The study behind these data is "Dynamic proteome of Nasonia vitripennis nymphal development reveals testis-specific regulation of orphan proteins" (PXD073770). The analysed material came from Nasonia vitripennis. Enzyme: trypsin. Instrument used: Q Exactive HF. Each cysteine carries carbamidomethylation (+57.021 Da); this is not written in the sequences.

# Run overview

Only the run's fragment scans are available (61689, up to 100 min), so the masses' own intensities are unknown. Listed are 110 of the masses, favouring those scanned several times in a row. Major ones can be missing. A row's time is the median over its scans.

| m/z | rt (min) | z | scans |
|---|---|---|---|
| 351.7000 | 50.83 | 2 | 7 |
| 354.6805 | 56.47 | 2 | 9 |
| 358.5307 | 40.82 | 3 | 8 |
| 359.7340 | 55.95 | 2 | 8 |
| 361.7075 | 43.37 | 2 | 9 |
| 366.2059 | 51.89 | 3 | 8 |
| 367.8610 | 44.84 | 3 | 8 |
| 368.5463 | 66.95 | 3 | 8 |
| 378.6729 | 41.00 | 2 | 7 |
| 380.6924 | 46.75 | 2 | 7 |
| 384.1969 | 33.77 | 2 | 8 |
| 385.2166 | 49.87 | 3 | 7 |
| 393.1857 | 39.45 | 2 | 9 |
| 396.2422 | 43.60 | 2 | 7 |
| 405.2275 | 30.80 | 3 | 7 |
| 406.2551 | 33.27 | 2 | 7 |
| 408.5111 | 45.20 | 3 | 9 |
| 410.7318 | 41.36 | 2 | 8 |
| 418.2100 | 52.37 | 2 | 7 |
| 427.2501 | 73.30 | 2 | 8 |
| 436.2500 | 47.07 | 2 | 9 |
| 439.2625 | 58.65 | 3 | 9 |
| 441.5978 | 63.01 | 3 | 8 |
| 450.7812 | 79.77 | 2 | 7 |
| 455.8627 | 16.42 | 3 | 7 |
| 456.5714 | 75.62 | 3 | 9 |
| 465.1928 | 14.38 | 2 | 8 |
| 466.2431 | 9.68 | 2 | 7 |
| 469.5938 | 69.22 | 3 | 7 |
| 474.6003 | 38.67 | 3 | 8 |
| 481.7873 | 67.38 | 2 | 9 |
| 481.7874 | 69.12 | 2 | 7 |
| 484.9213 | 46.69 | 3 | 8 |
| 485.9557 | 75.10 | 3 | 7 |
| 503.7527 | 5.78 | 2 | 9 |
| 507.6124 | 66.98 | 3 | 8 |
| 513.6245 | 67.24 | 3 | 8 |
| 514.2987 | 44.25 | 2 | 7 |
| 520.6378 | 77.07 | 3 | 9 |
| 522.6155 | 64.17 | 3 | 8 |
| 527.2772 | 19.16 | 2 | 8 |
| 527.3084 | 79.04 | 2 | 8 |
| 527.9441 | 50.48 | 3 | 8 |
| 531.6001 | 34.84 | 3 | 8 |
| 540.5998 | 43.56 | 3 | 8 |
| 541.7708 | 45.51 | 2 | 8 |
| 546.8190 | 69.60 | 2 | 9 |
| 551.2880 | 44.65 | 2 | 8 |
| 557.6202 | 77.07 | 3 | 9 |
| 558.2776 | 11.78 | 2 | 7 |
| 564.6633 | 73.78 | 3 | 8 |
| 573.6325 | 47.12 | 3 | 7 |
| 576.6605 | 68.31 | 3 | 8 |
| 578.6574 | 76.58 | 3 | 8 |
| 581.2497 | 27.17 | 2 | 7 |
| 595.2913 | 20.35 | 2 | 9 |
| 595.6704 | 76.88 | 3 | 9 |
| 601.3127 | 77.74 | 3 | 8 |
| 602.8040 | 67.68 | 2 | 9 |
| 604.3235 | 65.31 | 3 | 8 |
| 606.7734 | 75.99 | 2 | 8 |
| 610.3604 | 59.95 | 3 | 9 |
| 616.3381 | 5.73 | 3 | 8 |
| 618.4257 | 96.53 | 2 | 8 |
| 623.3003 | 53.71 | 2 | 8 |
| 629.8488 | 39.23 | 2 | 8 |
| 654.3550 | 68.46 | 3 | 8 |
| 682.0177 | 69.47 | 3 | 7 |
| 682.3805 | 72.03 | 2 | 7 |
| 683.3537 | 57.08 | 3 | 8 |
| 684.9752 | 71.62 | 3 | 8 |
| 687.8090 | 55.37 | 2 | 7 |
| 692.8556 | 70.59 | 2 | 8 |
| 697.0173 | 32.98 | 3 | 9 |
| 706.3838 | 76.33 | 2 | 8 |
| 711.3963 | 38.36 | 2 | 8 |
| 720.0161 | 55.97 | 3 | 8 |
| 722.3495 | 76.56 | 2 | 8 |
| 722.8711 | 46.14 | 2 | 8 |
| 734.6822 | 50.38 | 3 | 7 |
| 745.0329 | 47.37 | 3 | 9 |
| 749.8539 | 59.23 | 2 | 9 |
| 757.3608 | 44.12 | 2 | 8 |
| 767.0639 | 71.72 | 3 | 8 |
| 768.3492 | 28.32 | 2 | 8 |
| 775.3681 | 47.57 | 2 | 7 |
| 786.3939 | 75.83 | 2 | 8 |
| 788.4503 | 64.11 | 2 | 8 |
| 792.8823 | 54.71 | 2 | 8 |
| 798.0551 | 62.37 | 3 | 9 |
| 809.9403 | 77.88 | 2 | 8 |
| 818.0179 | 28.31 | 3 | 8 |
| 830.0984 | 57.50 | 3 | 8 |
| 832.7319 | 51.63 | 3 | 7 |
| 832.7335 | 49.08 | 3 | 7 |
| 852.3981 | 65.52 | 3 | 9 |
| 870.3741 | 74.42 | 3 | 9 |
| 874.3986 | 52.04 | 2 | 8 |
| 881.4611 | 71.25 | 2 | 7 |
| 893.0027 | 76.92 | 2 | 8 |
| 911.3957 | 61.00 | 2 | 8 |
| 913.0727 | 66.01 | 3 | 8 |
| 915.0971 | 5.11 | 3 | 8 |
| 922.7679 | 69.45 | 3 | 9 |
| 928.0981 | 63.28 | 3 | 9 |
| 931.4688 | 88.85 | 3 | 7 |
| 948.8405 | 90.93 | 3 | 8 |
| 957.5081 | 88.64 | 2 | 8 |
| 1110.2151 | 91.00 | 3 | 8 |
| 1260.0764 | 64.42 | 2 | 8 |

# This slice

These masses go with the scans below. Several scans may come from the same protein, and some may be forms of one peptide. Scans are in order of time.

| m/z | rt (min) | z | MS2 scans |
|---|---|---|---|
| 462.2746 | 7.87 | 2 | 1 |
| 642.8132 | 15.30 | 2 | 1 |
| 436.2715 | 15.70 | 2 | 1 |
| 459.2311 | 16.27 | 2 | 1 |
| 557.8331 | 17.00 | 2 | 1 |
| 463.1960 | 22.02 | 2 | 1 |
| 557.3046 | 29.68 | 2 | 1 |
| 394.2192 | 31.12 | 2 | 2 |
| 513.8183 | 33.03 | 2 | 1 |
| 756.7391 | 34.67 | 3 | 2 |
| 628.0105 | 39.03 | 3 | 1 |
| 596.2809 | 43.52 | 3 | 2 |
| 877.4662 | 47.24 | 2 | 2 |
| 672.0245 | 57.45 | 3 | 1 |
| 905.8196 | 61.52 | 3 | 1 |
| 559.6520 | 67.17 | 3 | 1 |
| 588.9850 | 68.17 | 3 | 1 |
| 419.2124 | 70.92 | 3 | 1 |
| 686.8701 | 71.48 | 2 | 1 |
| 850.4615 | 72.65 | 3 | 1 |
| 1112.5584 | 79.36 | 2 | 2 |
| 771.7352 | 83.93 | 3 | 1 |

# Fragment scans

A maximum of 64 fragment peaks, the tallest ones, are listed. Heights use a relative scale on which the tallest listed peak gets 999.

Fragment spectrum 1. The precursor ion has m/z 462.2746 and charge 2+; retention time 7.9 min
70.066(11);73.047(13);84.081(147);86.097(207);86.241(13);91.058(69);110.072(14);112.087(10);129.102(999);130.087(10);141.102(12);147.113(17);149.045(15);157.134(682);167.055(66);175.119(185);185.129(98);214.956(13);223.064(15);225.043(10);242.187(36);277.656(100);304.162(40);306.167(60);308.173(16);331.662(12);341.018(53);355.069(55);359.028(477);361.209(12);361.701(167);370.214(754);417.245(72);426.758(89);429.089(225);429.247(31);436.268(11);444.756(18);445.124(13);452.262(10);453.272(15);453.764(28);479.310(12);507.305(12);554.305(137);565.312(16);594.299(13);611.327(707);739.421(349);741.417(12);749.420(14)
Top hit: AIKGHIER
How sure: very high
Next best: none close
Annotated peaks:
70.066(11) "none";73.047(13) "none";84.081(147) "imm(K-NH3)";86.097(207) "imm(L/I)";86.241(13) "none";91.058(69) "none";110.072(14) "imm(H)";112.087(10) "imm(R-NH3)";129.102(999) "none";130.087(10) "none";141.102(12) "none";147.113(17) "none";149.045(15) "none";157.134(682) "a2+";167.055(66) "none";175.119(185) "y1+";185.129(98) "b2+";214.956(13) "none";223.064(15) "none";225.043(10) "none";242.187(36) "IK internal";277.656(100) "y4++";304.162(40) "y2+";306.167(60) "y5++";308.173(16) "GHI internal";331.662(12) "none";341.018(53) "none";355.069(55) "none";359.028(477) "none";361.209(12) "y6-H2O++";361.701(167) "y6-NH3++";370.214(754) "y6++";417.245(72) "y3+";426.758(89) "y7++";429.089(225) "none";429.247(31) "none";436.268(11) "IKGH internal";444.756(18) "none";445.124(13) "none";452.262(10) "none";453.272(15) "precursor-H2O++";453.764(28) "precursor-NH3++";479.310(12) "a5+";507.305(12) "b5+";554.305(137) "y4+";565.312(16) "none";594.299(13) "y5-NH3+";611.327(707) "y5+";739.421(349) "y6+";741.417(12) "none";749.420(14) "none"

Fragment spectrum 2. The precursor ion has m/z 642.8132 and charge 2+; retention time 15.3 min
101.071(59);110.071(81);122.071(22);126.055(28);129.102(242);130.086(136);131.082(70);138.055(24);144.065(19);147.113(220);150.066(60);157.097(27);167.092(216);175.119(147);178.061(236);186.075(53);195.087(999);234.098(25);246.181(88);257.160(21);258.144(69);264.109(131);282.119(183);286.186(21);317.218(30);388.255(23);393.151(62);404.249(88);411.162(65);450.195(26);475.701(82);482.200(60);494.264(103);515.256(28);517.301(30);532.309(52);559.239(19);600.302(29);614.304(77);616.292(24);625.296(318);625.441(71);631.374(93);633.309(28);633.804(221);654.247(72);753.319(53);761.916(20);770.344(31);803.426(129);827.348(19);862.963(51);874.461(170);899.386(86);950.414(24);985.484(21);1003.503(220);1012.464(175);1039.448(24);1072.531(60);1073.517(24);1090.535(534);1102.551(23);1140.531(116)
Top hit: GHSEAGDVQSAVK
How sure: very high
Next best: none close
Annotated peaks:
101.071(59) "imm(Q)";110.071(81) "imm(H)";122.071(22) "none";126.055(28) "none";129.102(242) "y1-H2O+";130.086(136) "y1-NH3+";131.082(70) "none";138.055(24) "none";144.065(19) "none";147.113(220) "y1+";150.066(60) "none";157.097(27) "none";167.092(216) "a2+";175.119(147) "none";178.061(236) "none";186.075(53) "none";195.087(999) "b2+";234.098(25) "none";246.181(88) "y2+";257.160(21) "none";258.144(69) "SAV internal";264.109(131) "b3-H2O+";282.119(183) "b3+";286.186(21) "none";317.218(30) "y3+";388.255(23) "none";393.151(62) "b4-H2O+";404.249(88) "y4+";411.162(65) "b4+";450.195(26) "none";475.701(82) "b10-H2O++";482.200(60) "b5+";494.264(103) "none";515.256(28) "none";517.301(30) "none";532.309(52) "y5+";559.239(19) "none";600.302(29) "none";614.304(77) "y12++";616.292(24) "none";625.296(318) "none";625.441(71) "none";631.374(93) "y6+";633.309(28) "none";633.804(221) "precursor-H2O++";654.247(72) "b7+";753.319(53) "b8+";761.916(20) "none";770.344(31) "none";803.426(129) "y8+";827.348(19) "none";862.963(51) "none";874.461(170) "y9+";899.386(86) "none";950.414(24) "none";985.484(21) "none";1003.503(220) "y10+";1012.464(175) "none";1039.448(24) "b11+";1072.531(60) "y11-H2O+";1073.517(24) "y11-NH3+";1090.535(534) "y11+";1102.551(23) "none";1140.531(116) "none"

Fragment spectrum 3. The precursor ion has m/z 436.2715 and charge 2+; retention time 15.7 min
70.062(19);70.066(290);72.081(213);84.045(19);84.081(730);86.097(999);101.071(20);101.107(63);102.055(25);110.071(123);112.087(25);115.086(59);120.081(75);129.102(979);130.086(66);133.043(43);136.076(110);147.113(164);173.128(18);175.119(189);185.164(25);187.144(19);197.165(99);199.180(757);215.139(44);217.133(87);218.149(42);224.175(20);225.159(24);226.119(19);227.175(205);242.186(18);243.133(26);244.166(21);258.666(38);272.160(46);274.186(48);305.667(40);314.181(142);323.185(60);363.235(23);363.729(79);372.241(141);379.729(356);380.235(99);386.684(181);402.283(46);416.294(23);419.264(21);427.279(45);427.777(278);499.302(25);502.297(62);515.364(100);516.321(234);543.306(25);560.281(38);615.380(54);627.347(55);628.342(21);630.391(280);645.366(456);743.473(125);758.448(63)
Top hit: LLENKVR
How sure: very high
Next best: none close
Annotated peaks:
70.062(19) "none";70.066(290) "none";72.081(213) "imm(V)";84.045(19) "imm(E-H2O)";84.081(730) "imm(K-NH3)";86.097(999) "imm(L/I)";101.071(20) "none";101.107(63) "imm(K)";102.055(25) "imm(E)";110.071(123) "none";112.087(25) "imm(R-NH3)";115.086(59) "none";120.081(75) "none";129.102(979) "none";130.086(66) "none";133.043(43) "none";136.076(110) "none";147.113(164) "none";173.128(18) "none";175.119(189) "y1+";185.164(25) "none";187.144(19) "none";197.165(99) "none";199.180(757) "a2+";215.139(44) "LE-CO internal";217.133(87) "none";218.149(42) "none";224.175(20) "none";225.159(24) "none";226.119(19) "none";227.175(205) "b2+";242.186(18) "none";243.133(26) "LE internal";244.166(21) "none";258.666(38) "y4++";272.160(46) "none";274.186(48) "y2+";305.667(40) "none";314.181(142) "y5-H2O++";323.185(60) "y5++";363.235(23) "none";363.729(79) "none";372.241(141) "none";379.729(356) "y6++";380.235(99) "none";386.684(181) "none";402.283(46) "y3+";416.294(23) "none";419.264(21) "none";427.279(45) "none";427.777(278) "none";499.302(25) "y4-NH3+";502.297(62) "none";515.364(100) "none";516.321(234) "y4+";543.306(25) "none";560.281(38) "none";615.380(54) "none";627.347(55) "none";628.342(21) "y5-NH3+";630.391(280) "none";645.366(456) "y5+";743.473(125) "none";758.448(63) "y6+"
Looks chimeric with: KLDVLRK [z=2] - y1+ 147.113, b2+ 242.186, y3+ 416.294, y4+ 515.364, y5+ 630.391, y6+ 743.473

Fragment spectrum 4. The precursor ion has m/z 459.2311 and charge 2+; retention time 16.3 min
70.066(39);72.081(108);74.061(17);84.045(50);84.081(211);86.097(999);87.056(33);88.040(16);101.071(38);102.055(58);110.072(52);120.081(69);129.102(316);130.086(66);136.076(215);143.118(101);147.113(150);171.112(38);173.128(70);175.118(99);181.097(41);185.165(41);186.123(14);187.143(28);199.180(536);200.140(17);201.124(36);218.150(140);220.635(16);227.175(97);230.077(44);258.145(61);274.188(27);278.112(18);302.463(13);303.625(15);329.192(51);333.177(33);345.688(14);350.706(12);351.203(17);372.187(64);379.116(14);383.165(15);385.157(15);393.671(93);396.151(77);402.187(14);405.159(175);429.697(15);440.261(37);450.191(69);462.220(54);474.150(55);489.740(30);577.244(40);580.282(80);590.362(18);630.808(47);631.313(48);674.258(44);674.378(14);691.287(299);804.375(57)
Top hit: LINDEDAK
How sure: very high
Next best: none close
Annotated peaks:
70.066(39) "none";72.081(108) "none";74.061(17) "none";84.045(50) "imm(E-H2O)";84.081(211) "imm(K-NH3)";86.097(999) "imm(L/I)";87.056(33) "imm(N)";88.040(16) "imm(D)";101.071(38) "none";102.055(58) "imm(E)";110.072(52) "none";120.081(69) "none";129.102(316) "y1-H2O+";130.086(66) "y1-NH3+";136.076(215) "none";143.118(101) "none";147.113(150) "y1+";171.112(38) "none";173.128(70) "none";175.118(99) "none";181.097(41) "none";185.165(41) "none";186.123(14) "none";187.143(28) "none";199.180(536) "a2+";200.140(17) "y2-H2O+";201.124(36) "y2-NH3+";218.150(140) "y2+";220.635(16) "none";227.175(97) "b2+";230.077(44) "ND internal";258.145(61) "none";274.188(27) "none";278.112(18) "none";302.463(13) "none";303.625(15) "none";329.192(51) "none";333.177(33) "y3+";345.688(14) "none";350.706(12) "none";351.203(17) "none";372.187(64) "none";379.116(14) "none";383.165(15) "none";385.157(15) "none";393.671(93) "none";396.151(77) "none";402.187(14) "none";405.159(175) "none";429.697(15) "none";440.261(37) "none";450.191(69) "none";462.220(54) "y4+";474.150(55) "NDED internal";489.740(30) "none";577.244(40) "y5+";580.282(80) "none";590.362(18) "none";630.808(47) "none";631.313(48) "none";674.258(44) "y6-NH3+";674.378(14) "none";691.287(299) "y6+";804.375(57) "y7+"

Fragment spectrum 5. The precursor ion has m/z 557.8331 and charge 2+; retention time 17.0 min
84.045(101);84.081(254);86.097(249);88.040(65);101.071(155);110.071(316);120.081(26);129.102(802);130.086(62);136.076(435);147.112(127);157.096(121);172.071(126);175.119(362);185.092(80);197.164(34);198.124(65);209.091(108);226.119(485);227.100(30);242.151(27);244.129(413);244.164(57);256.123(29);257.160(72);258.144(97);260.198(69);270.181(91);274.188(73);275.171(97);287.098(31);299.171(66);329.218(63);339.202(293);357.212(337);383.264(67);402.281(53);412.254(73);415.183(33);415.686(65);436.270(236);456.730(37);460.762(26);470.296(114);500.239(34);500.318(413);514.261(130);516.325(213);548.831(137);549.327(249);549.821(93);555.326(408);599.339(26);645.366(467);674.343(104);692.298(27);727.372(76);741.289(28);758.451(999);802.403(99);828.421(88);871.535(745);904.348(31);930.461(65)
Compared with scan 3, this peptide measures about 243.12 Da heavier. The peaks in common include that scan's y1+, y2+, y3+, y4+, y5+ and y6+. Shifted by that mass: scan 3's b2+ to 470.296 (b4+ here).
Top hit: DKLLENKVR
How sure: very high
Next best: none close
Annotated peaks:
84.045(101) "imm(E-H2O)";84.081(254) "imm(K-NH3)";86.097(249) "imm(L/I)";88.040(65) "a1+";101.071(155) "none";110.071(316) "none";120.081(26) "none";129.102(802) "none";130.086(62) "none";136.076(435) "none";147.112(127) "none";157.096(121) "none";172.071(126) "none";175.119(362) "y1+";185.092(80) "none";197.164(34) "none";198.124(65) "none";209.091(108) "none";226.119(485) "b2-H2O+";227.100(30) "b2-NH3+";242.151(27) "none";244.129(413) "b2+";244.164(57) "none";256.123(29) "none";257.160(72) "y2-NH3+";258.144(97) "none";260.198(69) "none";270.181(91) "none";274.188(73) "y2+";275.171(97) "none";287.098(31) "none";299.171(66) "none";329.218(63) "a3+";339.202(293) "b3-H2O+";357.212(337) "b3+";383.264(67) "none";402.281(53) "y3+";412.254(73) "none";415.183(33) "none";415.686(65) "none";436.270(236) "y7++";456.730(37) "none";460.762(26) "none";470.296(114) "b4+";500.239(34) "none";500.318(413) "y8++";514.261(130) "none";516.325(213) "y4+";548.831(137) "precursor-H2O++";549.327(249) "none";549.821(93) "none";555.326(408) "none";599.339(26) "b5+";645.366(467) "y5+";674.343(104) "none";692.298(27) "none";727.372(76) "none";741.289(28) "none";758.451(999) "y6+";802.403(99) "none";828.421(88) "none";871.535(745) "y7+";904.348(31) "none";930.461(65) "none"

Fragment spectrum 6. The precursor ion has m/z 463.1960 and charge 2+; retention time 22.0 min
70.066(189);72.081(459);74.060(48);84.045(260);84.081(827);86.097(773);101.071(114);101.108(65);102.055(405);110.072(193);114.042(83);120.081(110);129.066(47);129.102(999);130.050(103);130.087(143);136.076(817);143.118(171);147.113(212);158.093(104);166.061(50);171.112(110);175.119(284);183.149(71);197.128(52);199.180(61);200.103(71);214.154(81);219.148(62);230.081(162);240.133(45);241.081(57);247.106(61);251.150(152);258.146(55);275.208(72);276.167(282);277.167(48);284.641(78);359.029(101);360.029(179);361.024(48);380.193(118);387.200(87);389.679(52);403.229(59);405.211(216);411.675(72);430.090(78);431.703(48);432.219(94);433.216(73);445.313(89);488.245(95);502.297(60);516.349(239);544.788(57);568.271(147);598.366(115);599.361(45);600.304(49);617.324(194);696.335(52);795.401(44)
Top hit: not identified

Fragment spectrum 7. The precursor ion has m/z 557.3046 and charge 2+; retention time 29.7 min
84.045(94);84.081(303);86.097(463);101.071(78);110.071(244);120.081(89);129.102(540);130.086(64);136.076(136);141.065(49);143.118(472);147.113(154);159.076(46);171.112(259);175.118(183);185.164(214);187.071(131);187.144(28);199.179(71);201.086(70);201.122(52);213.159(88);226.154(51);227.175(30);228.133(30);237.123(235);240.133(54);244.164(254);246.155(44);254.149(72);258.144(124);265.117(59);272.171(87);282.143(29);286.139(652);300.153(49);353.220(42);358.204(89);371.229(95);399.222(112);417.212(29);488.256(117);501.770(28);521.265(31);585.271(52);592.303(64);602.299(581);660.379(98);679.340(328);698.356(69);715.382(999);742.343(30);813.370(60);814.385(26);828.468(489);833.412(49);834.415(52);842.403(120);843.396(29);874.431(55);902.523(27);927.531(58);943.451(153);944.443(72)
Top hit: ADVILNNQAR
How sure: very high
Next best: none close
Annotated peaks:
84.045(94) "imm(Q-NH3)";84.081(303) "none";86.097(463) "imm(L/I)";101.071(78) "imm(Q)";110.071(244) "none";120.081(89) "none";129.102(540) "none";130.086(64) "none";136.076(136) "none";141.065(49) "none";143.118(472) "none";147.113(154) "none";159.076(46) "a2+";171.112(259) "none";175.118(183) "y1+";185.164(214) "VI-CO internal";187.071(131) "b2+";187.144(28) "none";199.179(71) "IL-CO internal";201.086(70) "none";201.122(52) "none";213.159(88) "VI internal";226.154(51) "none";227.175(30) "IL internal";228.133(30) "LN internal";237.123(235) "none";240.133(54) "none";244.164(254) "none";246.155(44) "y2+";254.149(72) "none";258.144(124) "a3+";265.117(59) "none";272.171(87) "none";282.143(29) "none";286.139(652) "b3+";300.153(49) "none";353.220(42) "none";358.204(89) "none";371.229(95) "a4+";399.222(112) "b4+";417.212(29) "none";488.256(117) "y4+";501.770(28) "none";521.265(31) "none";585.271(52) "y5-NH3+";592.303(64) "none";602.299(581) "y5+";660.379(98) "none";679.340(328) "none";698.356(69) "y6-NH3+";715.382(999) "y6+";742.343(30) "none";813.370(60) "none";814.385(26) "none";828.468(489) "y7+";833.412(49) "none";834.415(52) "none";842.403(120) "none";843.396(29) "none";874.431(55) "none";902.523(27) "none";927.531(58) "y8+";943.451(153) "none";944.443(72) "none"
Looks chimeric with: AVTYSAYNPK [z=2] - y1+ 147.113, b2+ 171.112, y2+ 244.164, y3+ 358.204, y5+ 592.303, y6+ 679.340, y7+ 842.403, y8+ 943.451

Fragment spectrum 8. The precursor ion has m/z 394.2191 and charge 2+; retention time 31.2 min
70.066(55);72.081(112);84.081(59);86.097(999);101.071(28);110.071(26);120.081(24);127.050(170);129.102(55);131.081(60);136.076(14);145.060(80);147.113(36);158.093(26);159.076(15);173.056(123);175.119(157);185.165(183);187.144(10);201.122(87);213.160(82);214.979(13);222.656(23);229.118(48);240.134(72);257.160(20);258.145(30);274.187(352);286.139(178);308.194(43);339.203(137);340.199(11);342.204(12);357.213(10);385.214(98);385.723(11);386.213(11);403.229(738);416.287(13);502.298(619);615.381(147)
Top hit: GDLVEVR
How sure: very high
Next best: none close
Annotated peaks:
70.066(55) "none";72.081(112) "imm(V)";84.081(59) "none";86.097(999) "imm(L/I)";101.071(28) "none";110.071(26) "none";120.081(24) "none";127.050(170) "none";129.102(55) "none";131.081(60) "none";136.076(14) "none";145.060(80) "a2+";147.113(36) "none";158.093(26) "y1-NH3+";159.076(15) "none";173.056(123) "b2+";175.119(157) "y1+";185.165(183) "LV-CO internal";187.144(10) "none";201.122(87) "DL-CO internal";213.160(82) "LV internal";214.979(13) "none";222.656(23) "none";229.118(48) "DL internal";240.134(72) "none";257.160(20) "y2-NH3+";258.145(30) "a3+";274.187(352) "y2+";286.139(178) "b3+";308.194(43) "y5++";339.203(137) "none";340.199(11) "none";342.204(12) "LVE internal";357.213(10) "none";385.214(98) "none";385.723(11) "none";386.213(11) "none";403.229(738) "y3+";416.287(13) "none";502.298(619) "y4+";615.381(147) "y5+"

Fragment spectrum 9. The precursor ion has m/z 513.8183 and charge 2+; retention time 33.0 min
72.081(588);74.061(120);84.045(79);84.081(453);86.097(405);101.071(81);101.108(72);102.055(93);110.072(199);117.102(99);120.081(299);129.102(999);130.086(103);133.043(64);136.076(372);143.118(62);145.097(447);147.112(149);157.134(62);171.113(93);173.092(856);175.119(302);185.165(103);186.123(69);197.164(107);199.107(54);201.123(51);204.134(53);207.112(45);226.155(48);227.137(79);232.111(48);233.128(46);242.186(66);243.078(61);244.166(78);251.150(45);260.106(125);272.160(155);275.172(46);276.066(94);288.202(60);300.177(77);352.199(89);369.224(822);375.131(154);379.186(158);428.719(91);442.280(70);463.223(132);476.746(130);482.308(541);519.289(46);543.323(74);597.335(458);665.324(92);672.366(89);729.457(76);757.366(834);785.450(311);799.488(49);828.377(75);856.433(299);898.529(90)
Top hit: KILETPGLR
How sure: high
Next best: none close
Annotated peaks:
72.081(588) "none";74.061(120) "imm(T)";84.045(79) "imm(E-H2O)";84.081(453) "imm(K-NH3)";86.097(405) "imm(L/I)";101.071(81) "none";101.108(72) "a1+";102.055(93) "imm(E)";110.072(199) "none";117.102(99) "none";120.081(299) "none";129.102(999) "none";130.086(103) "none";133.043(64) "none";136.076(372) "none";143.118(62) "none";145.097(447) "none";147.112(149) "none";157.134(62) "none";171.113(93) "none";173.092(856) "none";175.119(302) "y1+";185.165(103) "none";186.123(69) "none";197.164(107) "none";199.107(54) "none";201.123(51) "none";204.134(53) "none";207.112(45) "none";226.155(48) "none";227.137(79) "none";232.111(48) "none";233.128(46) "none";242.186(66) "b2+";243.078(61) "none";244.166(78) "none";251.150(45) "none";260.106(125) "none";272.160(155) "none";275.172(46) "none";276.066(94) "none";288.202(60) "y2+";300.177(77) "none";352.199(89) "none";369.224(822) "none";375.131(154) "none";379.186(158) "none";428.719(91) "none";442.280(70) "y4+";463.223(132) "none";476.746(130) "none";482.308(541) "none";519.289(46) "none";543.323(74) "y5+";597.335(458) "none";665.324(92) "none";672.366(89) "y6+";729.457(76) "none";757.366(834) "none";785.450(311) "y7+";799.488(49) "none";828.377(75) "none";856.433(299) "none";898.529(90) "y8+"
Looks chimeric with: TAVCDIPPR [z=2] - b2+ 173.092, b3+ 272.160, y3+ 369.224, y4+ 482.308, y5+ 597.335, y6+ 757.366, y7+ 856.433

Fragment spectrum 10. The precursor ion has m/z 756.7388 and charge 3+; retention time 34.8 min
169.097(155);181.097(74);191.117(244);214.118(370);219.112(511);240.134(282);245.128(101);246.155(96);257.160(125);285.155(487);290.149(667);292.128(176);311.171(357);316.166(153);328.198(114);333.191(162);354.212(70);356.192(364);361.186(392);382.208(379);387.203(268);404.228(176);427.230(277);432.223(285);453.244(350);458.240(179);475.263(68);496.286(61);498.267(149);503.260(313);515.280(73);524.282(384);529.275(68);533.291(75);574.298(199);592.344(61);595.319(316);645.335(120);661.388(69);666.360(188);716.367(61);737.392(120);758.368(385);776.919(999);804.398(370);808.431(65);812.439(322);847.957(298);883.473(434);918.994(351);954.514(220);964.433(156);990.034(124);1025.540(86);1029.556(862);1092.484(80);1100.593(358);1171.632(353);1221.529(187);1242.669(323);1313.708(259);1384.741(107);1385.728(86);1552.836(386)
Top hit: FAAAAAAAAPAAAAAAPAAEKKEEK
How sure: very high
Next best: none close
Annotated peaks:
169.097(155) "AP internal";181.097(74) "none";191.117(244) "a2+";214.118(370) "AAA internal";219.112(511) "b2+";240.134(282) "AAP internal";245.128(101) "none";246.155(96) "none";257.160(125) "none";285.155(487) "AAAA internal";290.149(667) "b3+";292.128(176) "none";311.171(357) "AAAP internal";316.166(153) "none";328.198(114) "none";333.191(162) "a4+";354.212(70) "none";356.192(364) "none";361.186(392) "b4+";382.208(379) "PAAAA internal";387.203(268) "y6-NH3++";404.228(176) "a5+";427.230(277) "none";432.223(285) "b5+";453.244(350) "PAAAAA internal";458.240(179) "y8-NH3++";475.263(68) "a6+";496.286(61) "none";498.267(149) "none";503.260(313) "b6+";515.280(73) "y9++";524.282(384) "none";529.275(68) "none";533.291(75) "y4+";574.298(199) "b7+";592.344(61) "none";595.319(316) "none";645.335(120) "b8+";661.388(69) "y5+";666.360(188) "none";716.367(61) "b9+";737.392(120) "none";758.368(385) "none";776.919(999) "y16++";804.398(370) "none";808.431(65) "none";812.439(322) "y17++";847.957(298) "y18++";883.473(434) "y19++";918.994(351) "y20++";954.514(220) "y21++";964.433(156) "none";990.034(124) "y22++";1025.540(86) "y23++";1029.556(862) "y9+";1092.484(80) "none";1100.593(358) "y10+";1171.632(353) "y11+";1221.529(187) "none";1242.669(323) "y12+";1313.708(259) "y13+";1384.741(107) "y14+";1385.728(86) "none";1552.836(386) "y16+"
Looks chimeric with: YQEQCPAFQDAR [z=2] - y2+ 246.155, b2+ 292.128, y7+ 804.398, y8+ 964.433, y9+ 1092.484, y10+ 1221.529

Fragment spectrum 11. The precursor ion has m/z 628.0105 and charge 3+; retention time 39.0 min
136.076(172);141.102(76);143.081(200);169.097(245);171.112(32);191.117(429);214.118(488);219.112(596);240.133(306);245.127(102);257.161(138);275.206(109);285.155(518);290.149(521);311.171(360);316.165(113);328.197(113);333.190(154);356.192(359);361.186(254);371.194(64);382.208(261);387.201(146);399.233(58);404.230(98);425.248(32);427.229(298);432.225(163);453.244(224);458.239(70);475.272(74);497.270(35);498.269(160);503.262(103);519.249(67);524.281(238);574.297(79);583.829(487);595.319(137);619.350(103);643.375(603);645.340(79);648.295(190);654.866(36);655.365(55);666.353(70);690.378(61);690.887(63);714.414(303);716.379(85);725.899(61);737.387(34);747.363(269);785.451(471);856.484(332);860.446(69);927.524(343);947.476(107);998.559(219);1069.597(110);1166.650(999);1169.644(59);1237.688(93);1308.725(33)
Against scan 10, this peptide measures about 386.18 Da lighter. Shared peaks include scan 10's b2+, b3+, b4+, b5+, b6+, b7+ and b8+. Shifted by that mass: scan 10's y5+ to 275.206 (y2+ here), y9+ to 643.375 (y6+ here), y10+ to 714.414 (y7+ here), y11+ to 785.451 (y8+ here), y12+ to 856.484 (y9+ here).
Top hit: FAAAAAAAAPAAAAAAPAAEKK
How sure: very high
Next best: none close
Annotated peaks:
136.076(172) "none";141.102(76) "AP-CO internal";143.081(200) "AA internal";169.097(245) "AP internal";171.112(32) "none";191.117(429) "a2+";214.118(488) "AAA internal";219.112(596) "b2+";240.133(306) "AAP internal";245.127(102) "none";257.161(138) "none";275.206(109) "y2+";285.155(518) "AAAA internal";290.149(521) "b3+";311.171(360) "AAAP internal";316.165(113) "none";328.197(113) "none";333.190(154) "a4+";356.192(359) "none";361.186(254) "b4+";371.194(64) "none";382.208(261) "PAAAA internal";387.201(146) "none";399.233(58) "none";404.230(98) "a5+";425.248(32) "none";427.229(298) "none";432.225(163) "b5+";453.244(224) "PAAAAA internal";458.239(70) "none";475.272(74) "none";497.270(35) "PAAEK internal";498.269(160) "none";503.262(103) "b6+";519.249(67) "none";524.281(238) "none";574.297(79) "b7+";583.829(487) "y13++";595.319(137) "none";619.350(103) "y14++";643.375(603) "y6+";645.340(79) "b8+";648.295(190) "none";654.866(36) "y15++";655.365(55) "y15++ 13C";666.353(70) "none";690.378(61) "y16++";690.887(63) "none";714.414(303) "y7+";716.379(85) "none";725.899(61) "y17++";737.387(34) "none";747.363(269) "none";785.451(471) "y8+";856.484(332) "y9+";860.446(69) "none";927.524(343) "y10+";947.476(107) "none";998.559(219) "y11+";1069.597(110) "y12+";1166.650(999) "y13+";1169.644(59) "none";1237.688(93) "y14+";1308.725(33) "y15+"

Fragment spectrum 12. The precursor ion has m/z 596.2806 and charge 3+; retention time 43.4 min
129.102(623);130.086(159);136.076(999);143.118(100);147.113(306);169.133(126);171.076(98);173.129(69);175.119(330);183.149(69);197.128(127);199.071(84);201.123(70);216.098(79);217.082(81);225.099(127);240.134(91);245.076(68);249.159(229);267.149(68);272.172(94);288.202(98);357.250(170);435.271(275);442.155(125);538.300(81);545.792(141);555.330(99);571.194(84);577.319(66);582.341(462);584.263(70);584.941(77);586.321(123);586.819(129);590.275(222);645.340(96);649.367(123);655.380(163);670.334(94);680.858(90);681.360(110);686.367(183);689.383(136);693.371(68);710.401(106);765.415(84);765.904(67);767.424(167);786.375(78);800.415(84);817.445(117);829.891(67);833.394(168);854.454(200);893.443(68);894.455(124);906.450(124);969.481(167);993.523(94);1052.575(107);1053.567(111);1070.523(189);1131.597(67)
Top hit: QSEDEKTDSGQFFIR
How sure: very high
Next best: none close
Annotated peaks:
129.102(623) "none";130.086(159) "none";136.076(999) "none";143.118(100) "none";147.113(306) "none";169.133(126) "none";171.076(98) "none";173.129(69) "none";175.119(330) "y1+";183.149(69) "none";197.128(127) "none";199.071(84) "b2-NH3+";201.123(70) "none";216.098(79) "b2+";217.082(81) "none";225.099(127) "none";240.134(91) "none";245.076(68) "none";249.159(229) "none";267.149(68) "none";272.172(94) "none";288.202(98) "y2+";357.250(170) "none";435.271(275) "y3+";442.155(125) "b4-H2O+";538.300(81) "none";545.792(141) "none";555.330(99) "none";571.194(84) "b5-H2O+";577.319(66) "none";582.341(462) "y4+";584.263(70) "none";584.941(77) "none";586.321(123) "none";586.819(129) "none";590.275(222) "precursor-H2O+++";645.340(96) "none";649.367(123) "none";655.380(163) "none";670.334(94) "none";680.858(90) "none";681.360(110) "none";686.367(183) "none";689.383(136) "none";693.371(68) "y5-NH3+";710.401(106) "y5+";765.415(84) "none";765.904(67) "none";767.424(167) "y6+";786.375(78) "y13++";800.415(84) "none";817.445(117) "none";829.891(67) "y14++";833.394(168) "none";854.454(200) "y7+";893.443(68) "none";894.455(124) "none";906.450(124) "none";969.481(167) "y8+";993.523(94) "none";1052.575(107) "none";1053.567(111) "none";1070.523(189) "y9+";1131.597(67) "none"
Looks chimeric with: HSQFIGYPIK [z=2] - y1+ 147.113, b2+ 225.099, y3+ 357.250, b6+ 670.334, b7+ 833.394, y9+ 1052.575

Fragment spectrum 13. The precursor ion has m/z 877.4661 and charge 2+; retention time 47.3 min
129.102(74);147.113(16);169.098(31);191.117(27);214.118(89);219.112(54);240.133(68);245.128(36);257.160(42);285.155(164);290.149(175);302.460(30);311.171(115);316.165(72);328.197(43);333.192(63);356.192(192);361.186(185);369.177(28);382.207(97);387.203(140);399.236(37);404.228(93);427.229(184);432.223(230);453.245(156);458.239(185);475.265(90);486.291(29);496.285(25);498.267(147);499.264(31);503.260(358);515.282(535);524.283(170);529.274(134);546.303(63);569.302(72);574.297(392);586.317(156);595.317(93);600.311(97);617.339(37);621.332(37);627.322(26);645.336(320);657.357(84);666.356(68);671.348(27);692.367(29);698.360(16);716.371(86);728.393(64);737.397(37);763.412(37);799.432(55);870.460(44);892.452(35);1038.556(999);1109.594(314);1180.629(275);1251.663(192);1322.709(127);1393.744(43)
Compared with scan 11, the neutral mass is about 128.09 Da lighter. The peaks in common include that scan's b2+, b3+, b4+, b5+, b6+, b7+ and b8+. Shifted by that mass: that scan's y2+ to 147.113 (y1+ here), y6+ to 515.282 (y5+ here), y7+ to 586.317 (y6+ here), y8+ to 657.357 (y7+ here), y9+ to 728.393 (y8+ here).
Top hit: FAAAAAAAAPAAAAAAPAAEK
How sure: very high
Next best: none close
Annotated peaks:
129.102(74) "y1-H2O+";147.113(16) "y1+";169.098(31) "AP internal";191.117(27) "a2+";214.118(89) "AAA internal";219.112(54) "b2+";240.133(68) "AAP internal";245.128(36) "none";257.160(42) "none";285.155(164) "AAAA internal";290.149(175) "b3+";302.460(30) "none";311.171(115) "AAAP internal";316.165(72) "none";328.197(43) "none";333.192(63) "a4+";356.192(192) "none";361.186(185) "b4+";369.177(28) "PAAE internal";382.207(97) "PAAAA internal";387.203(140) "none";399.236(37) "none";404.228(93) "a5+";427.229(184) "none";432.223(230) "b5+";453.245(156) "PAAAAA internal";458.239(185) "none";475.265(90) "a6+";486.291(29) "none";496.285(25) "none";498.267(147) "none";499.264(31) "none";503.260(358) "b6+";515.282(535) "y5+";524.283(170) "none";529.274(134) "none";546.303(63) "a7+";569.302(72) "none";574.297(392) "b7+";586.317(156) "y6+";595.317(93) "none";600.311(97) "none";617.339(37) "a8+";621.332(37) "none";627.322(26) "b8-H2O+";645.336(320) "b8+";657.357(84) "y7+";666.356(68) "none";671.348(27) "none";692.367(29) "none";698.360(16) "b9-H2O+";716.371(86) "b9+";728.393(64) "y8+";737.397(37) "none";763.412(37) "none";799.432(55) "y9+";870.460(44) "y10+";892.452(35) "none";1038.556(999) "y12+";1109.594(314) "y13+";1180.629(275) "y14+";1251.663(192) "y15+";1322.709(127) "y16+";1393.744(43) "y17+"

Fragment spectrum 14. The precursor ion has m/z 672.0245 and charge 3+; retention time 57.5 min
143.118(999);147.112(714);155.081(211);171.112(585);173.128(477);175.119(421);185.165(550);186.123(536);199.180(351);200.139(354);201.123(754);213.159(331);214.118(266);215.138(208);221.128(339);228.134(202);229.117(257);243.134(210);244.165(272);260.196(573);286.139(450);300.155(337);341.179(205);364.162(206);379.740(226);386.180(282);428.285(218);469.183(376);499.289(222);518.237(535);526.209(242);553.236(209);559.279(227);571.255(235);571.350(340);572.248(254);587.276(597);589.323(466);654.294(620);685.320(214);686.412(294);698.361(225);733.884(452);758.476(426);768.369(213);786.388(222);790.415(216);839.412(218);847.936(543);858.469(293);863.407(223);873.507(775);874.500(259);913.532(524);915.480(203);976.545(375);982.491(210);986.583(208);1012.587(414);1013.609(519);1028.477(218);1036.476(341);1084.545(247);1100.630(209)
Top hit: TFHDALTAGNLDGAKEILK
How sure: very high
Next best: none close
Annotated peaks:
143.118(999) "none";147.112(714) "y1+";155.081(211) "none";171.112(585) "none";173.128(477) "none";175.119(421) "none";185.165(550) "none";186.123(536) "none";199.180(351) "none";200.139(354) "none";201.123(754) "none";213.159(331) "none";214.118(266) "none";215.138(208) "none";221.128(339) "a2+";228.134(202) "none";229.117(257) "none";243.134(210) "none";244.165(272) "none";260.196(573) "y2+";286.139(450) "LDG internal";300.155(337) "DAL internal";341.179(205) "none";364.162(206) "none";379.740(226) "y7++";386.180(282) "b3+";428.285(218) "none";469.183(376) "none";499.289(222) "none";518.237(535) "none";526.209(242) "none";553.236(209) "none";559.279(227) "none";571.255(235) "none";571.350(340) "none";572.248(254) "b5+";587.276(597) "none";589.323(466) "y17+++";654.294(620) "none";685.320(214) "b6+";686.412(294) "none";698.361(225) "none";733.884(452) "none";758.476(426) "y7+";768.369(213) "b7-H2O+";786.388(222) "b7+";790.415(216) "none";839.412(218) "b8-H2O+";847.936(543) "none";858.469(293) "none";863.407(223) "none";873.507(775) "y8+";874.500(259) "none";913.532(524) "none";915.480(203) "none";976.545(375) "none";982.491(210) "none";986.583(208) "y9+";1012.587(414) "none";1013.609(519) "none";1028.477(218) "b10+";1036.476(341) "none";1084.545(247) "none";1100.630(209) "y10+"

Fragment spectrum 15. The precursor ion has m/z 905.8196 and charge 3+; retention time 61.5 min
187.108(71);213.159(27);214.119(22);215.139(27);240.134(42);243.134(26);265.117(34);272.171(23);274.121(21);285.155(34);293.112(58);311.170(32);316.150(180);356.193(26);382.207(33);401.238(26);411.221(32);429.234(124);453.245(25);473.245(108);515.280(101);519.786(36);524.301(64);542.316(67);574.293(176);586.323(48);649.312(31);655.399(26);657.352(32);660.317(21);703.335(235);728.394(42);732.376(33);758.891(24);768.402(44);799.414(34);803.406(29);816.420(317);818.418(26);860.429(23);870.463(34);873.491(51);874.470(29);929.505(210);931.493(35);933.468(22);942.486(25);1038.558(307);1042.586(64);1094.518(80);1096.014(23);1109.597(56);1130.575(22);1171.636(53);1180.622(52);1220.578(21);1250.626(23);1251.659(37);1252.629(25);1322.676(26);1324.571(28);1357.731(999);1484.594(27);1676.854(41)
Top hit: EYIKDPSKFAAAAAAAAPAAAAAAPAAEK selected as M+1
How sure: high
Next best: none close
Annotated peaks:
187.108(71) "none";213.159(27) "none";214.119(22) "AAA internal";215.139(27) "none";240.134(42) "AAP internal";243.134(26) "none";265.117(34) "a2+";272.171(23) "none";274.121(21) "none";285.155(34) "y6-NH3++";293.112(58) "b2+";311.170(32) "AAAP internal";316.150(180) "b5-H2O++";356.193(26) "y8-NH3++";382.207(33) "PAAAA internal";401.238(26) "none";411.221(32) "none";429.234(124) "none";453.245(25) "PAAAAA internal";473.245(108) "none";515.280(101) "y5+";519.786(36) "y12++";524.301(64) "none";542.316(67) "none";574.293(176) "none";586.323(48) "y6+";649.312(31) "b5+";655.399(26) "none";657.352(32) "y7+";660.317(21) "none";703.335(235) "none";728.394(42) "y8+";732.376(33) "b14++";758.891(24) "b15-H2O++";768.402(44) "y19++";799.414(34) "y9+";803.406(29) "b16++";816.420(317) "none";818.418(26) "none";860.429(23) "none";870.463(34) "y10+";873.491(51) "none";874.470(29) "none";929.505(210) "none";931.493(35) "none";933.468(22) "none";942.486(25) "none";1038.558(307) "y12+";1042.586(64) "none";1094.518(80) "none";1096.014(23) "none";1109.597(56) "y13+";1130.575(22) "none";1171.636(53) "none";1180.622(52) "y14+";1220.578(21) "none";1250.626(23) "b11+";1251.659(37) "y15+";1252.629(25) "none";1322.676(26) "y16+";1324.571(28) "none";1357.731(999) "none";1484.594(27) "none";1676.854(41) "b17+"

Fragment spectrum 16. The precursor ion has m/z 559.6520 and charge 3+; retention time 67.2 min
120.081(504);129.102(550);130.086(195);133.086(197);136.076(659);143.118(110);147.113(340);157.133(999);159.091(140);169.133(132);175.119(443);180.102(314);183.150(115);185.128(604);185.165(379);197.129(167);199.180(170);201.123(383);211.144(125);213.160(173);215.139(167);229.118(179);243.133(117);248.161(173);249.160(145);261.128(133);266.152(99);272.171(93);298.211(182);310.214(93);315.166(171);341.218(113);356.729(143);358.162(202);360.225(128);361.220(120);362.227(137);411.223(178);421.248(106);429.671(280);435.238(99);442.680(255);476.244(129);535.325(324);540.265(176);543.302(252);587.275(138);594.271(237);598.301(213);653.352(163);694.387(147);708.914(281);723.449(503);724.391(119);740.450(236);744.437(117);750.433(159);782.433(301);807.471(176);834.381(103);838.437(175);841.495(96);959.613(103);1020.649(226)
Top hit: IM(ox)IRPLVNALEYTK
How sure: very high
Next best: none close
Annotated peaks:
120.081(504) "none";129.102(550) "y1-H2O+";130.086(195) "y1-NH3+";133.086(197) "none";136.076(659) "imm(Y)";143.118(110) "none";147.113(340) "y1+";157.133(999) "none";159.091(140) "none";169.133(132) "none";175.119(443) "none";180.102(314) "none";183.150(115) "none";185.128(604) "none";185.165(379) "none";197.129(167) "b2-CH4SO+";199.180(170) "none";201.123(383) "none";211.144(125) "none";213.160(173) "none";215.139(167) "none";229.118(179) "none";243.133(117) "none";248.161(173) "y2+";249.160(145) "none";261.128(133) "b2+";266.152(99) "none";272.171(93) "none";298.211(182) "none";310.214(93) "b3-CH4SO+";315.166(171) "none";341.218(113) "none";356.729(143) "none";358.162(202) "none";360.225(128) "none";361.220(120) "none";362.227(137) "none";411.223(178) "y3+";421.248(106) "none";429.671(280) "none";435.238(99) "none";442.680(255) "none";476.244(129) "none";535.325(324) "none";540.265(176) "y4+";543.302(252) "none";587.275(138) "none";594.271(237) "none";598.301(213) "none";653.352(163) "y5+";694.387(147) "none";708.914(281) "y12++";723.449(503) "none";724.391(119) "y6+";740.450(236) "b6+";744.437(117) "none";750.433(159) "y13-CH4SO++";782.433(301) "y13++";807.471(176) "none";834.381(103) "none";838.437(175) "y7+";841.495(96) "none";959.613(103) "none";1020.649(226) "none"

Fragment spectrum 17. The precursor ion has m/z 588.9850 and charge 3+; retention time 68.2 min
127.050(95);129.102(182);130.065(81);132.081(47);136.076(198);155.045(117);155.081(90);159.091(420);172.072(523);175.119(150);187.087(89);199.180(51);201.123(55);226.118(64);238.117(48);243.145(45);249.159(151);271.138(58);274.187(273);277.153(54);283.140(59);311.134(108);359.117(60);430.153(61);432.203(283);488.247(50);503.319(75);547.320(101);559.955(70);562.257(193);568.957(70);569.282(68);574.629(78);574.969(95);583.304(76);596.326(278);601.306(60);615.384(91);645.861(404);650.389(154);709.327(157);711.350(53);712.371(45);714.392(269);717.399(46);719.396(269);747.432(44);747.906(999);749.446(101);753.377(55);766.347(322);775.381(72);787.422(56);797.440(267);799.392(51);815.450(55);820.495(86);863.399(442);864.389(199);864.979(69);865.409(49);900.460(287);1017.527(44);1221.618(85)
Against scan 8, the neutral mass is about 977.51 Da heavier. Shared peaks include that scan's y1+, y2+ and y5+.
Top hit: GNVGFVFTRGDLVEVR
How sure: very high
Next best: none close
Annotated peaks:
127.050(95) "none";129.102(182) "none";130.065(81) "none";132.081(47) "none";136.076(198) "none";155.045(117) "b2-NH3+";155.081(90) "none";159.091(420) "none";172.072(523) "b2+";175.119(150) "y1+";187.087(89) "none";199.180(51) "none";201.123(55) "none";226.118(64) "none";238.117(48) "none";243.145(45) "a3+";249.159(151) "none";271.138(58) "b3+";274.187(273) "y2+";277.153(54) "none";283.140(59) "none";311.134(108) "b4-NH3+";359.117(60) "none";430.153(61) "none";432.203(283) "none";488.247(50) "none";503.319(75) "none";547.320(101) "none";559.955(70) "none";562.257(193) "none";568.957(70) "none";569.282(68) "none";574.629(78) "none";574.969(95) "none";583.304(76) "precursor-NH3+++";596.326(278) "y10++";601.306(60) "none";615.384(91) "y5+";645.861(404) "y11++";650.389(154) "none";709.327(157) "none";711.350(53) "none";712.371(45) "none";714.392(269) "none";717.399(46) "none";719.396(269) "y12++";747.432(44) "none";747.906(999) "y13++";749.446(101) "none";753.377(55) "none";766.347(322) "none";775.381(72) "none";787.422(56) "y7+";797.440(267) "y14++";799.392(51) "none";815.450(55) "none";820.495(86) "none";863.399(442) "none";864.389(199) "none";864.979(69) "none";865.409(49) "none";900.460(287) "none";1017.527(44) "b10-H2O+";1221.618(85) "none"

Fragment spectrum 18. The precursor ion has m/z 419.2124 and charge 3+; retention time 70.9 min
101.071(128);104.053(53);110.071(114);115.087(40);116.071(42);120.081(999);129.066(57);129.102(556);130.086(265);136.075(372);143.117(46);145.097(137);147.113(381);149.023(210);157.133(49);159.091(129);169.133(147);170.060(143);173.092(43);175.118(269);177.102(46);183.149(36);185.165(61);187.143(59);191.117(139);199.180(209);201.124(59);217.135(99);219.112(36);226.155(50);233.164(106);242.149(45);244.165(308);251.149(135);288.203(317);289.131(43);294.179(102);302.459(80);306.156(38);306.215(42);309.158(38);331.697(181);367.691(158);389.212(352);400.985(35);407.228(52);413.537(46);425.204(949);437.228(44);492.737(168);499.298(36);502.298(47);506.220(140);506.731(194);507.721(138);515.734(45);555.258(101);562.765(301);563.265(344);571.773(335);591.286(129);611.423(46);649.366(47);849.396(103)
Top hit: LIQLLDDYPK with a calcium ion in place of two protons (+37.947 Da); the site is not settled
How sure: low
Next best: none close
Annotated peaks:
101.071(128) "imm(Q)";104.053(53) "none";110.071(114) "none";115.087(40) "none";116.071(42) "none";120.081(999) "none";129.066(57) "none";129.102(556) "y1-H2O+";130.086(265) "y1-NH3+";136.075(372) "imm(Y)";143.117(46) "none";145.097(137) "none";147.113(381) "y1+";149.023(210) "none";157.133(49) "none";159.091(129) "none";169.133(147) "none";170.060(143) "none";173.092(43) "none";175.118(269) "none";177.102(46) "none";183.149(36) "none";185.165(61) "none";187.143(59) "none";191.117(139) "none";199.180(209) "a2+";201.124(59) "none";217.135(99) "none";219.112(36) "none";226.155(50) "y2-H2O+";233.164(106) "none";242.149(45) "none";244.165(308) "y2+";251.149(135) "none";288.203(317) "none";289.131(43) "none";294.179(102) "none";302.459(80) "none";306.156(38) "none";306.215(42) "none";309.158(38) "none";331.697(181) "none";367.691(158) "none";389.212(352) "none";400.985(35) "none";407.228(52) "y3+";413.537(46) "precursor-NH3+++";425.204(949) "none";437.228(44) "none";492.737(168) "none";499.298(36) "none";502.298(47) "none";506.220(140) "y8-H2O++";506.731(194) "none";507.721(138) "none";515.734(45) "none";555.258(101) "none";562.765(301) "y9-H2O++";563.265(344) "y9-NH3++";571.773(335) "y9++";591.286(129) "none";611.423(46) "none";649.366(47) "none";849.396(103) "b7+"

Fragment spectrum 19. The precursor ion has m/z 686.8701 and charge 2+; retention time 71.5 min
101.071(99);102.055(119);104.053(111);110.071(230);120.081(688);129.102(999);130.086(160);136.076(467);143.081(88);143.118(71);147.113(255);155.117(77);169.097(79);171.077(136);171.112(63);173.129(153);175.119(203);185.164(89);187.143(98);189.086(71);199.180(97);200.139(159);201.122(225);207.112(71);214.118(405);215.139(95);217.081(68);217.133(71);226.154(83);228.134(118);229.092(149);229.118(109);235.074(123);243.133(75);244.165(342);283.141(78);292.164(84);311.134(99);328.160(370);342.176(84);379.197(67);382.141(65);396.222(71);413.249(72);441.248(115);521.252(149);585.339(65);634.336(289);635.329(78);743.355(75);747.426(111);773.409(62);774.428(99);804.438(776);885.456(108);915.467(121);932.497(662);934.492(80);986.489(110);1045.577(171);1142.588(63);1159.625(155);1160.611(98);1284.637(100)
Top hit: VNNLQGILNTMR
How sure: very high
Next best: none close
Annotated peaks:
101.071(99) "imm(Q)";102.055(119) "none";104.053(111) "imm(M)";110.071(230) "none";120.081(688) "none";129.102(999) "none";130.086(160) "none";136.076(467) "none";143.081(88) "none";143.118(71) "none";147.113(255) "none";155.117(77) "none";169.097(79) "none";171.077(136) "none";171.112(63) "none";173.129(153) "none";175.119(203) "y1+";185.164(89) "none";187.143(98) "none";189.086(71) "none";199.180(97) "none";200.139(159) "none";201.122(225) "none";207.112(71) "none";214.118(405) "b2+";215.139(95) "none";217.081(68) "none";217.133(71) "none";226.154(83) "none";228.134(118) "none";229.092(149) "none";229.118(109) "none";235.074(123) "none";243.133(75) "none";244.165(342) "none";283.141(78) "none";292.164(84) "none";311.134(99) "b3-NH3+";328.160(370) "b3+";342.176(84) "NNL internal";379.197(67) "none";382.141(65) "none";396.222(71) "none";413.249(72) "a4+";441.248(115) "b4+";521.252(149) "y4+";585.339(65) "none";634.336(289) "y5+";635.329(78) "none";743.355(75) "none";747.426(111) "y6+";773.409(62) "none";774.428(99) "none";804.438(776) "y7+";885.456(108) "none";915.467(121) "y8-NH3+";932.497(662) "y8+";934.492(80) "none";986.489(110) "none";1045.577(171) "y9+";1142.588(63) "y10-NH3+";1159.625(155) "y10+";1160.611(98) "none";1284.637(100) "none"

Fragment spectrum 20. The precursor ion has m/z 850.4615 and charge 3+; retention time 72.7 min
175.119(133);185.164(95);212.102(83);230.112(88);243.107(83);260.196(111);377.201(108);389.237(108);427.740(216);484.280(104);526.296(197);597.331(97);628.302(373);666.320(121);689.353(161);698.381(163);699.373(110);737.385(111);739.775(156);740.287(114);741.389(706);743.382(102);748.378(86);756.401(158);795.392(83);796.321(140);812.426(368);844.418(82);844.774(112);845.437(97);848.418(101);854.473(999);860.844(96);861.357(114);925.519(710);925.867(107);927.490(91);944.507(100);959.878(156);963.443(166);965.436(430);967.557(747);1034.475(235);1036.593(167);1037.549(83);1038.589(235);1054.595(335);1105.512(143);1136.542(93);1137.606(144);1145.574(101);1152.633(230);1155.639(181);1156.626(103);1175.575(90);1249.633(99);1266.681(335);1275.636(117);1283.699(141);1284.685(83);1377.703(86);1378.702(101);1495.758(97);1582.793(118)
Top hit: RQEVDILLSTQNNILNTAHEIK
How sure: very high
Next best: none close
Annotated peaks:
175.119(133) "none";185.164(95) "none";212.102(83) "TQ-H2O internal";230.112(88) "TQ internal";243.107(83) "QN internal";260.196(111) "y2+";377.201(108) "none";389.237(108) "y3+";427.740(216) "b7++";484.280(104) "b8++";526.296(197) "y4+";597.331(97) "y5+";628.302(373) "b5+";666.320(121) "none";689.353(161) "y12-NH3++";698.381(163) "y6+";699.373(110) "b12++";737.385(111) "none";739.775(156) "none";740.287(114) "none";741.389(706) "b6+";743.382(102) "none";748.378(86) "none";756.401(158) "b13++";795.392(83) "y7-NH3+";796.321(140) "none";812.426(368) "y7+";844.418(82) "none";844.774(112) "precursor-NH3+++";845.437(97) "none";848.418(101) "none";854.473(999) "b7+";860.844(96) "none";861.357(114) "none";925.519(710) "y8+";925.867(107) "none";927.490(91) "none";944.507(100) "none";959.878(156) "none";963.443(166) "none";965.436(430) "none";967.557(747) "b8+";1034.475(235) "none";1036.593(167) "b9-H2O+";1037.549(83) "b9-NH3+";1038.589(235) "y9+";1054.595(335) "b9+";1105.512(143) "none";1136.542(93) "none";1137.606(144) "b10-H2O+";1145.574(101) "b20++";1152.633(230) "y10+";1155.639(181) "b10+";1156.626(103) "none";1175.575(90) "none";1249.633(99) "y11-NH3+";1266.681(335) "y11+";1275.636(117) "none";1283.699(141) "b11+";1284.685(83) "none";1377.703(86) "y12-NH3+";1378.702(101) "y12-NH3+ 13C";1495.758(97) "y13+";1582.793(118) "y14+"

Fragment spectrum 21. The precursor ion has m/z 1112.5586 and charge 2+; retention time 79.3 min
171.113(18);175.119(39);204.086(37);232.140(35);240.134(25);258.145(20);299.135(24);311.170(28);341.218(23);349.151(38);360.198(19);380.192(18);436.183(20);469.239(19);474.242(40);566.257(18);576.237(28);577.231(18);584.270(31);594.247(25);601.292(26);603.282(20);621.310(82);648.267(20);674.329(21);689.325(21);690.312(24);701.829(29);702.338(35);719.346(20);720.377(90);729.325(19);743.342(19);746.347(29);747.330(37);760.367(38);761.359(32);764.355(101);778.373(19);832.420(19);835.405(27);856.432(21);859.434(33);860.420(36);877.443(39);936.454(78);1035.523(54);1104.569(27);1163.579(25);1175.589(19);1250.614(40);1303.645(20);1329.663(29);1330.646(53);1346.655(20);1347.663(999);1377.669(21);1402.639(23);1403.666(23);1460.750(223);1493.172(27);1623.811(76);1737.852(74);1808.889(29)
Top hit: AVSASANYLPSQVTDVFNQGR
How sure: very high
Next best: none close
Annotated peaks:
171.113(18) "b2+";175.119(39) "y1+";204.086(37) "none";232.140(35) "y2+";240.134(25) "b3-H2O+";258.145(20) "b3+";299.135(24) "none";311.170(28) "b4-H2O+";341.218(23) "none";349.151(38) "ANY internal";360.198(19) "y3+";380.192(18) "none";436.183(20) "SANY internal";469.239(19) "b6-H2O+";474.242(40) "y4+";566.257(18) "none";576.237(28) "none";577.231(18) "none";584.270(31) "b7-NH3+";594.247(25) "none";601.292(26) "b7+";603.282(20) "none";621.310(82) "y5+";648.267(20) "none";674.329(21) "y12++";689.325(21) "none";690.312(24) "none";701.829(29) "none";702.338(35) "none";719.346(20) "none";720.377(90) "y6+";729.325(19) "none";743.342(19) "none";746.347(29) "b8-H2O+";747.330(37) "b8-NH3+";760.367(38) "none";761.359(32) "none";764.355(101) "b8+";778.373(19) "none";832.420(19) "none";835.405(27) "y7+";856.432(21) "none";859.434(33) "b9-H2O+";860.420(36) "b9-NH3+";877.443(39) "b9+";936.454(78) "y8+";1035.523(54) "y9+";1104.569(27) "none";1163.579(25) "y10+";1175.589(19) "none";1250.614(40) "y11+";1303.645(20) "none";1329.663(29) "y12-H2O+";1330.646(53) "y12-NH3+";1346.655(20) "none";1347.663(999) "y12+";1377.669(21) "none";1402.639(23) "none";1403.666(23) "none";1460.750(223) "y13+";1493.172(27) "none";1623.811(76) "y14+";1737.852(74) "y15+";1808.889(29) "y16+"

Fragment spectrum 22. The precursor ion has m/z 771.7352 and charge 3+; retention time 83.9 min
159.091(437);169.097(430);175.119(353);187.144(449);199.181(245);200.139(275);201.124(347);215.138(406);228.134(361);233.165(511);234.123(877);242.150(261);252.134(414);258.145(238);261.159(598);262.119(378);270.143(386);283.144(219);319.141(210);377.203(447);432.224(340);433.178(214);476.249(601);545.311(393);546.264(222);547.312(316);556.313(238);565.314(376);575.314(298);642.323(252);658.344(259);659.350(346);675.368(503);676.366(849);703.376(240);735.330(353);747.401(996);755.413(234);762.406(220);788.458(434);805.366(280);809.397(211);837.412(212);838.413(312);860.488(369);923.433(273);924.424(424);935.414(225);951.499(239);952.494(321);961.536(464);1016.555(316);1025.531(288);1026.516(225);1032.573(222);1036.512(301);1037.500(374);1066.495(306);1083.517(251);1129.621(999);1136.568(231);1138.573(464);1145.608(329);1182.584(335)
Top hit: NFGNIYKNDVEDLLQAVTEK selected as M+3
How sure: very high
Next best: none close
Annotated peaks:
159.091(437) "none";169.097(430) "none";175.119(353) "none";187.144(449) "none";199.181(245) "none";200.139(275) "none";201.124(347) "none";215.138(406) "none";228.134(361) "none";233.165(511) "none";234.123(877) "a2+";242.150(261) "none";252.134(414) "none";258.145(238) "y2-H2O+";261.159(598) "none";262.119(378) "b2+";270.143(386) "none";283.144(219) "none";319.141(210) "b3+";377.203(447) "y3+";432.224(340) "FGNI internal";433.178(214) "b4+";476.249(601) "none";545.311(393) "none";546.264(222) "b5+";547.312(316) "y5+";556.313(238) "none";565.314(376) "none";575.314(298) "none";642.323(252) "none";658.344(259) "y6-NH3+";659.350(346) "y6-NH3+ 13C";675.368(503) "y6+";676.366(849) "y6+ 13C";703.376(240) "none";735.330(353) "none";747.401(996) "none";755.413(234) "none";762.406(220) "none";788.458(434) "y7+";805.366(280) "none";809.397(211) "b14-H2O++";837.412(212) "b7+";838.413(312) "b7+ 13C";860.488(369) "none";923.433(273) "none";924.424(424) "none";935.414(225) "none";951.499(239) "none";952.494(321) "none";961.536(464) "none";1016.555(316) "y9+";1025.531(288) "none";1026.516(225) "none";1032.573(222) "none";1036.512(301) "none";1037.500(374) "none";1066.495(306) "b9+";1083.517(251) "none";1129.621(999) "none";1136.568(231) "none";1138.573(464) "none";1145.608(329) "y10+";1182.584(335) "none"

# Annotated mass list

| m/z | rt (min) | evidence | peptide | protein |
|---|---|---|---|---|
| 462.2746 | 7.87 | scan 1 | AIKGHIER | 60S acidic ribosomal protein P0 (A0A7M7QVV3) |
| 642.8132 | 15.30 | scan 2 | GHSEAGDVQSAVK | Leucine-rich PPR motif-containing protein, mitochondrial (A0A7M7LV84) |
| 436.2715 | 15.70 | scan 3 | LLENKVR | 60S acidic ribosomal protein P0 (A0A7M7QVV3) |
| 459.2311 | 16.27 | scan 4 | LINDEDAK | Leucine-rich PPR motif-containing protein, mitochondrial (A0A7M7LV84) |
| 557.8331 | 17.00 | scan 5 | DKLLENKVR | 60S acidic ribosomal protein P0 (A0A7M7QVV3) |
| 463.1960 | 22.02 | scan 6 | unassigned | - |
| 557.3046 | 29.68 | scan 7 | ADVILNNQAR | L-type lectin-like domain-containing protein (A0A7M7QLK1) |
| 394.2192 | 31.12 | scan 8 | GDLVEVR | 60S acidic ribosomal protein P0 (A0A7M7QVV3) |
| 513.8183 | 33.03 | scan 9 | KILETPGLR | Leucine-rich PPR motif-containing protein, mitochondrial (A0A7M7LV84) |
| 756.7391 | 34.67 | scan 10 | FAAAAAAAAPAAAAAAPAAEKKEEK | 60S acidic ribosomal protein P0 (A0A7M7QVV3) |
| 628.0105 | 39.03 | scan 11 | FAAAAAAAAPAAAAAAPAAEKK | 60S acidic ribosomal protein P0 (A0A7M7QVV3) |
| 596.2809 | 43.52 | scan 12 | QSEDEKTDSGQFFIR | Leucine-rich PPR motif-containing protein, mitochondrial (A0A7M7LV84) |
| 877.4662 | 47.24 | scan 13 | FAAAAAAAAPAAAAAAPAAEK | 60S acidic ribosomal protein P0 (A0A7M7QVV3) |
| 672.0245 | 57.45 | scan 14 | TFHDALTAGNLDGAKEILK | Leucine-rich PPR motif-containing protein, mitochondrial (A0A7M7LV84) |
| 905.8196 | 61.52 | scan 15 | EYIKDPSKFAAAAAAAAPAAAAAAPAAEK selected as M+1 | 60S acidic ribosomal protein P0 (A0A7M7QVV3) |
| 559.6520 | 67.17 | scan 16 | IM(ox)IRPLVNALEYTK | Leucine-rich PPR motif-containing protein, mitochondrial (A0A7M7LV84) |
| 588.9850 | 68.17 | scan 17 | GNVGFVFTRGDLVEVR | 60S acidic ribosomal protein P0 (A0A7M7QVV3) |
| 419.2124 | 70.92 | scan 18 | LIQLLDDYPK and a calcium ion in place of two protons (+37.947 Da), position not fixed by the fragments (only a guess) | 60S acidic ribosomal protein P0 (A0A7M7QVV3), if the peptide is right |
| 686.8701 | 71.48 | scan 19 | VNNLQGILNTMR | Leucine-rich PPR motif-containing protein, mitochondrial (A0A7M7LV84) |
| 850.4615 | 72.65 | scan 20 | RQEVDILLSTQNNILNTAHEIK | L-type lectin-like domain-containing protein (A0A7M7QLK1) |
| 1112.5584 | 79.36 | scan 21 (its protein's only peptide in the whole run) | AVSASANYLPSQVTDVFNQGR | WD repeat domain phosphoinositide-interacting protein 2 (A0A7M7PXE8) (rests on one peptide) |
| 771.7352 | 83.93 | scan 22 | NFGNIYKNDVEDLLQAVTEK selected as M+3 | Leucine-rich PPR motif-containing protein, mitochondrial (A0A7M7LV84) |

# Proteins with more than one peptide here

- Scans 1, 3, 5, 8, 10, 11, 13, 15 and 17: 9 peptides of 60S acidic ribosomal protein P0 (100114285, A0A7M7QVV3). These scans cover residues 64-71, 84-108 and 267-299 of its 316 residues. Scan 18 may belong here too.
- Scans 2, 4, 9, 12, 14, 16, 19 and 22: 8 peptides of Leucine-rich PPR motif-containing protein, mitochondrial (A0A7M7LV84). These scans cover residues 81-100, 226-238, 353-367, 441-452, 528-541, 865-872, 909-917 and 1026-1044 of its 1339 residues.
- Scans 7 and 20: 2 peptides of L-type lectin-like domain-containing protein (A0A7M7QLK1). These scans cover residues 381-402 and 412-421 of its 505 residues.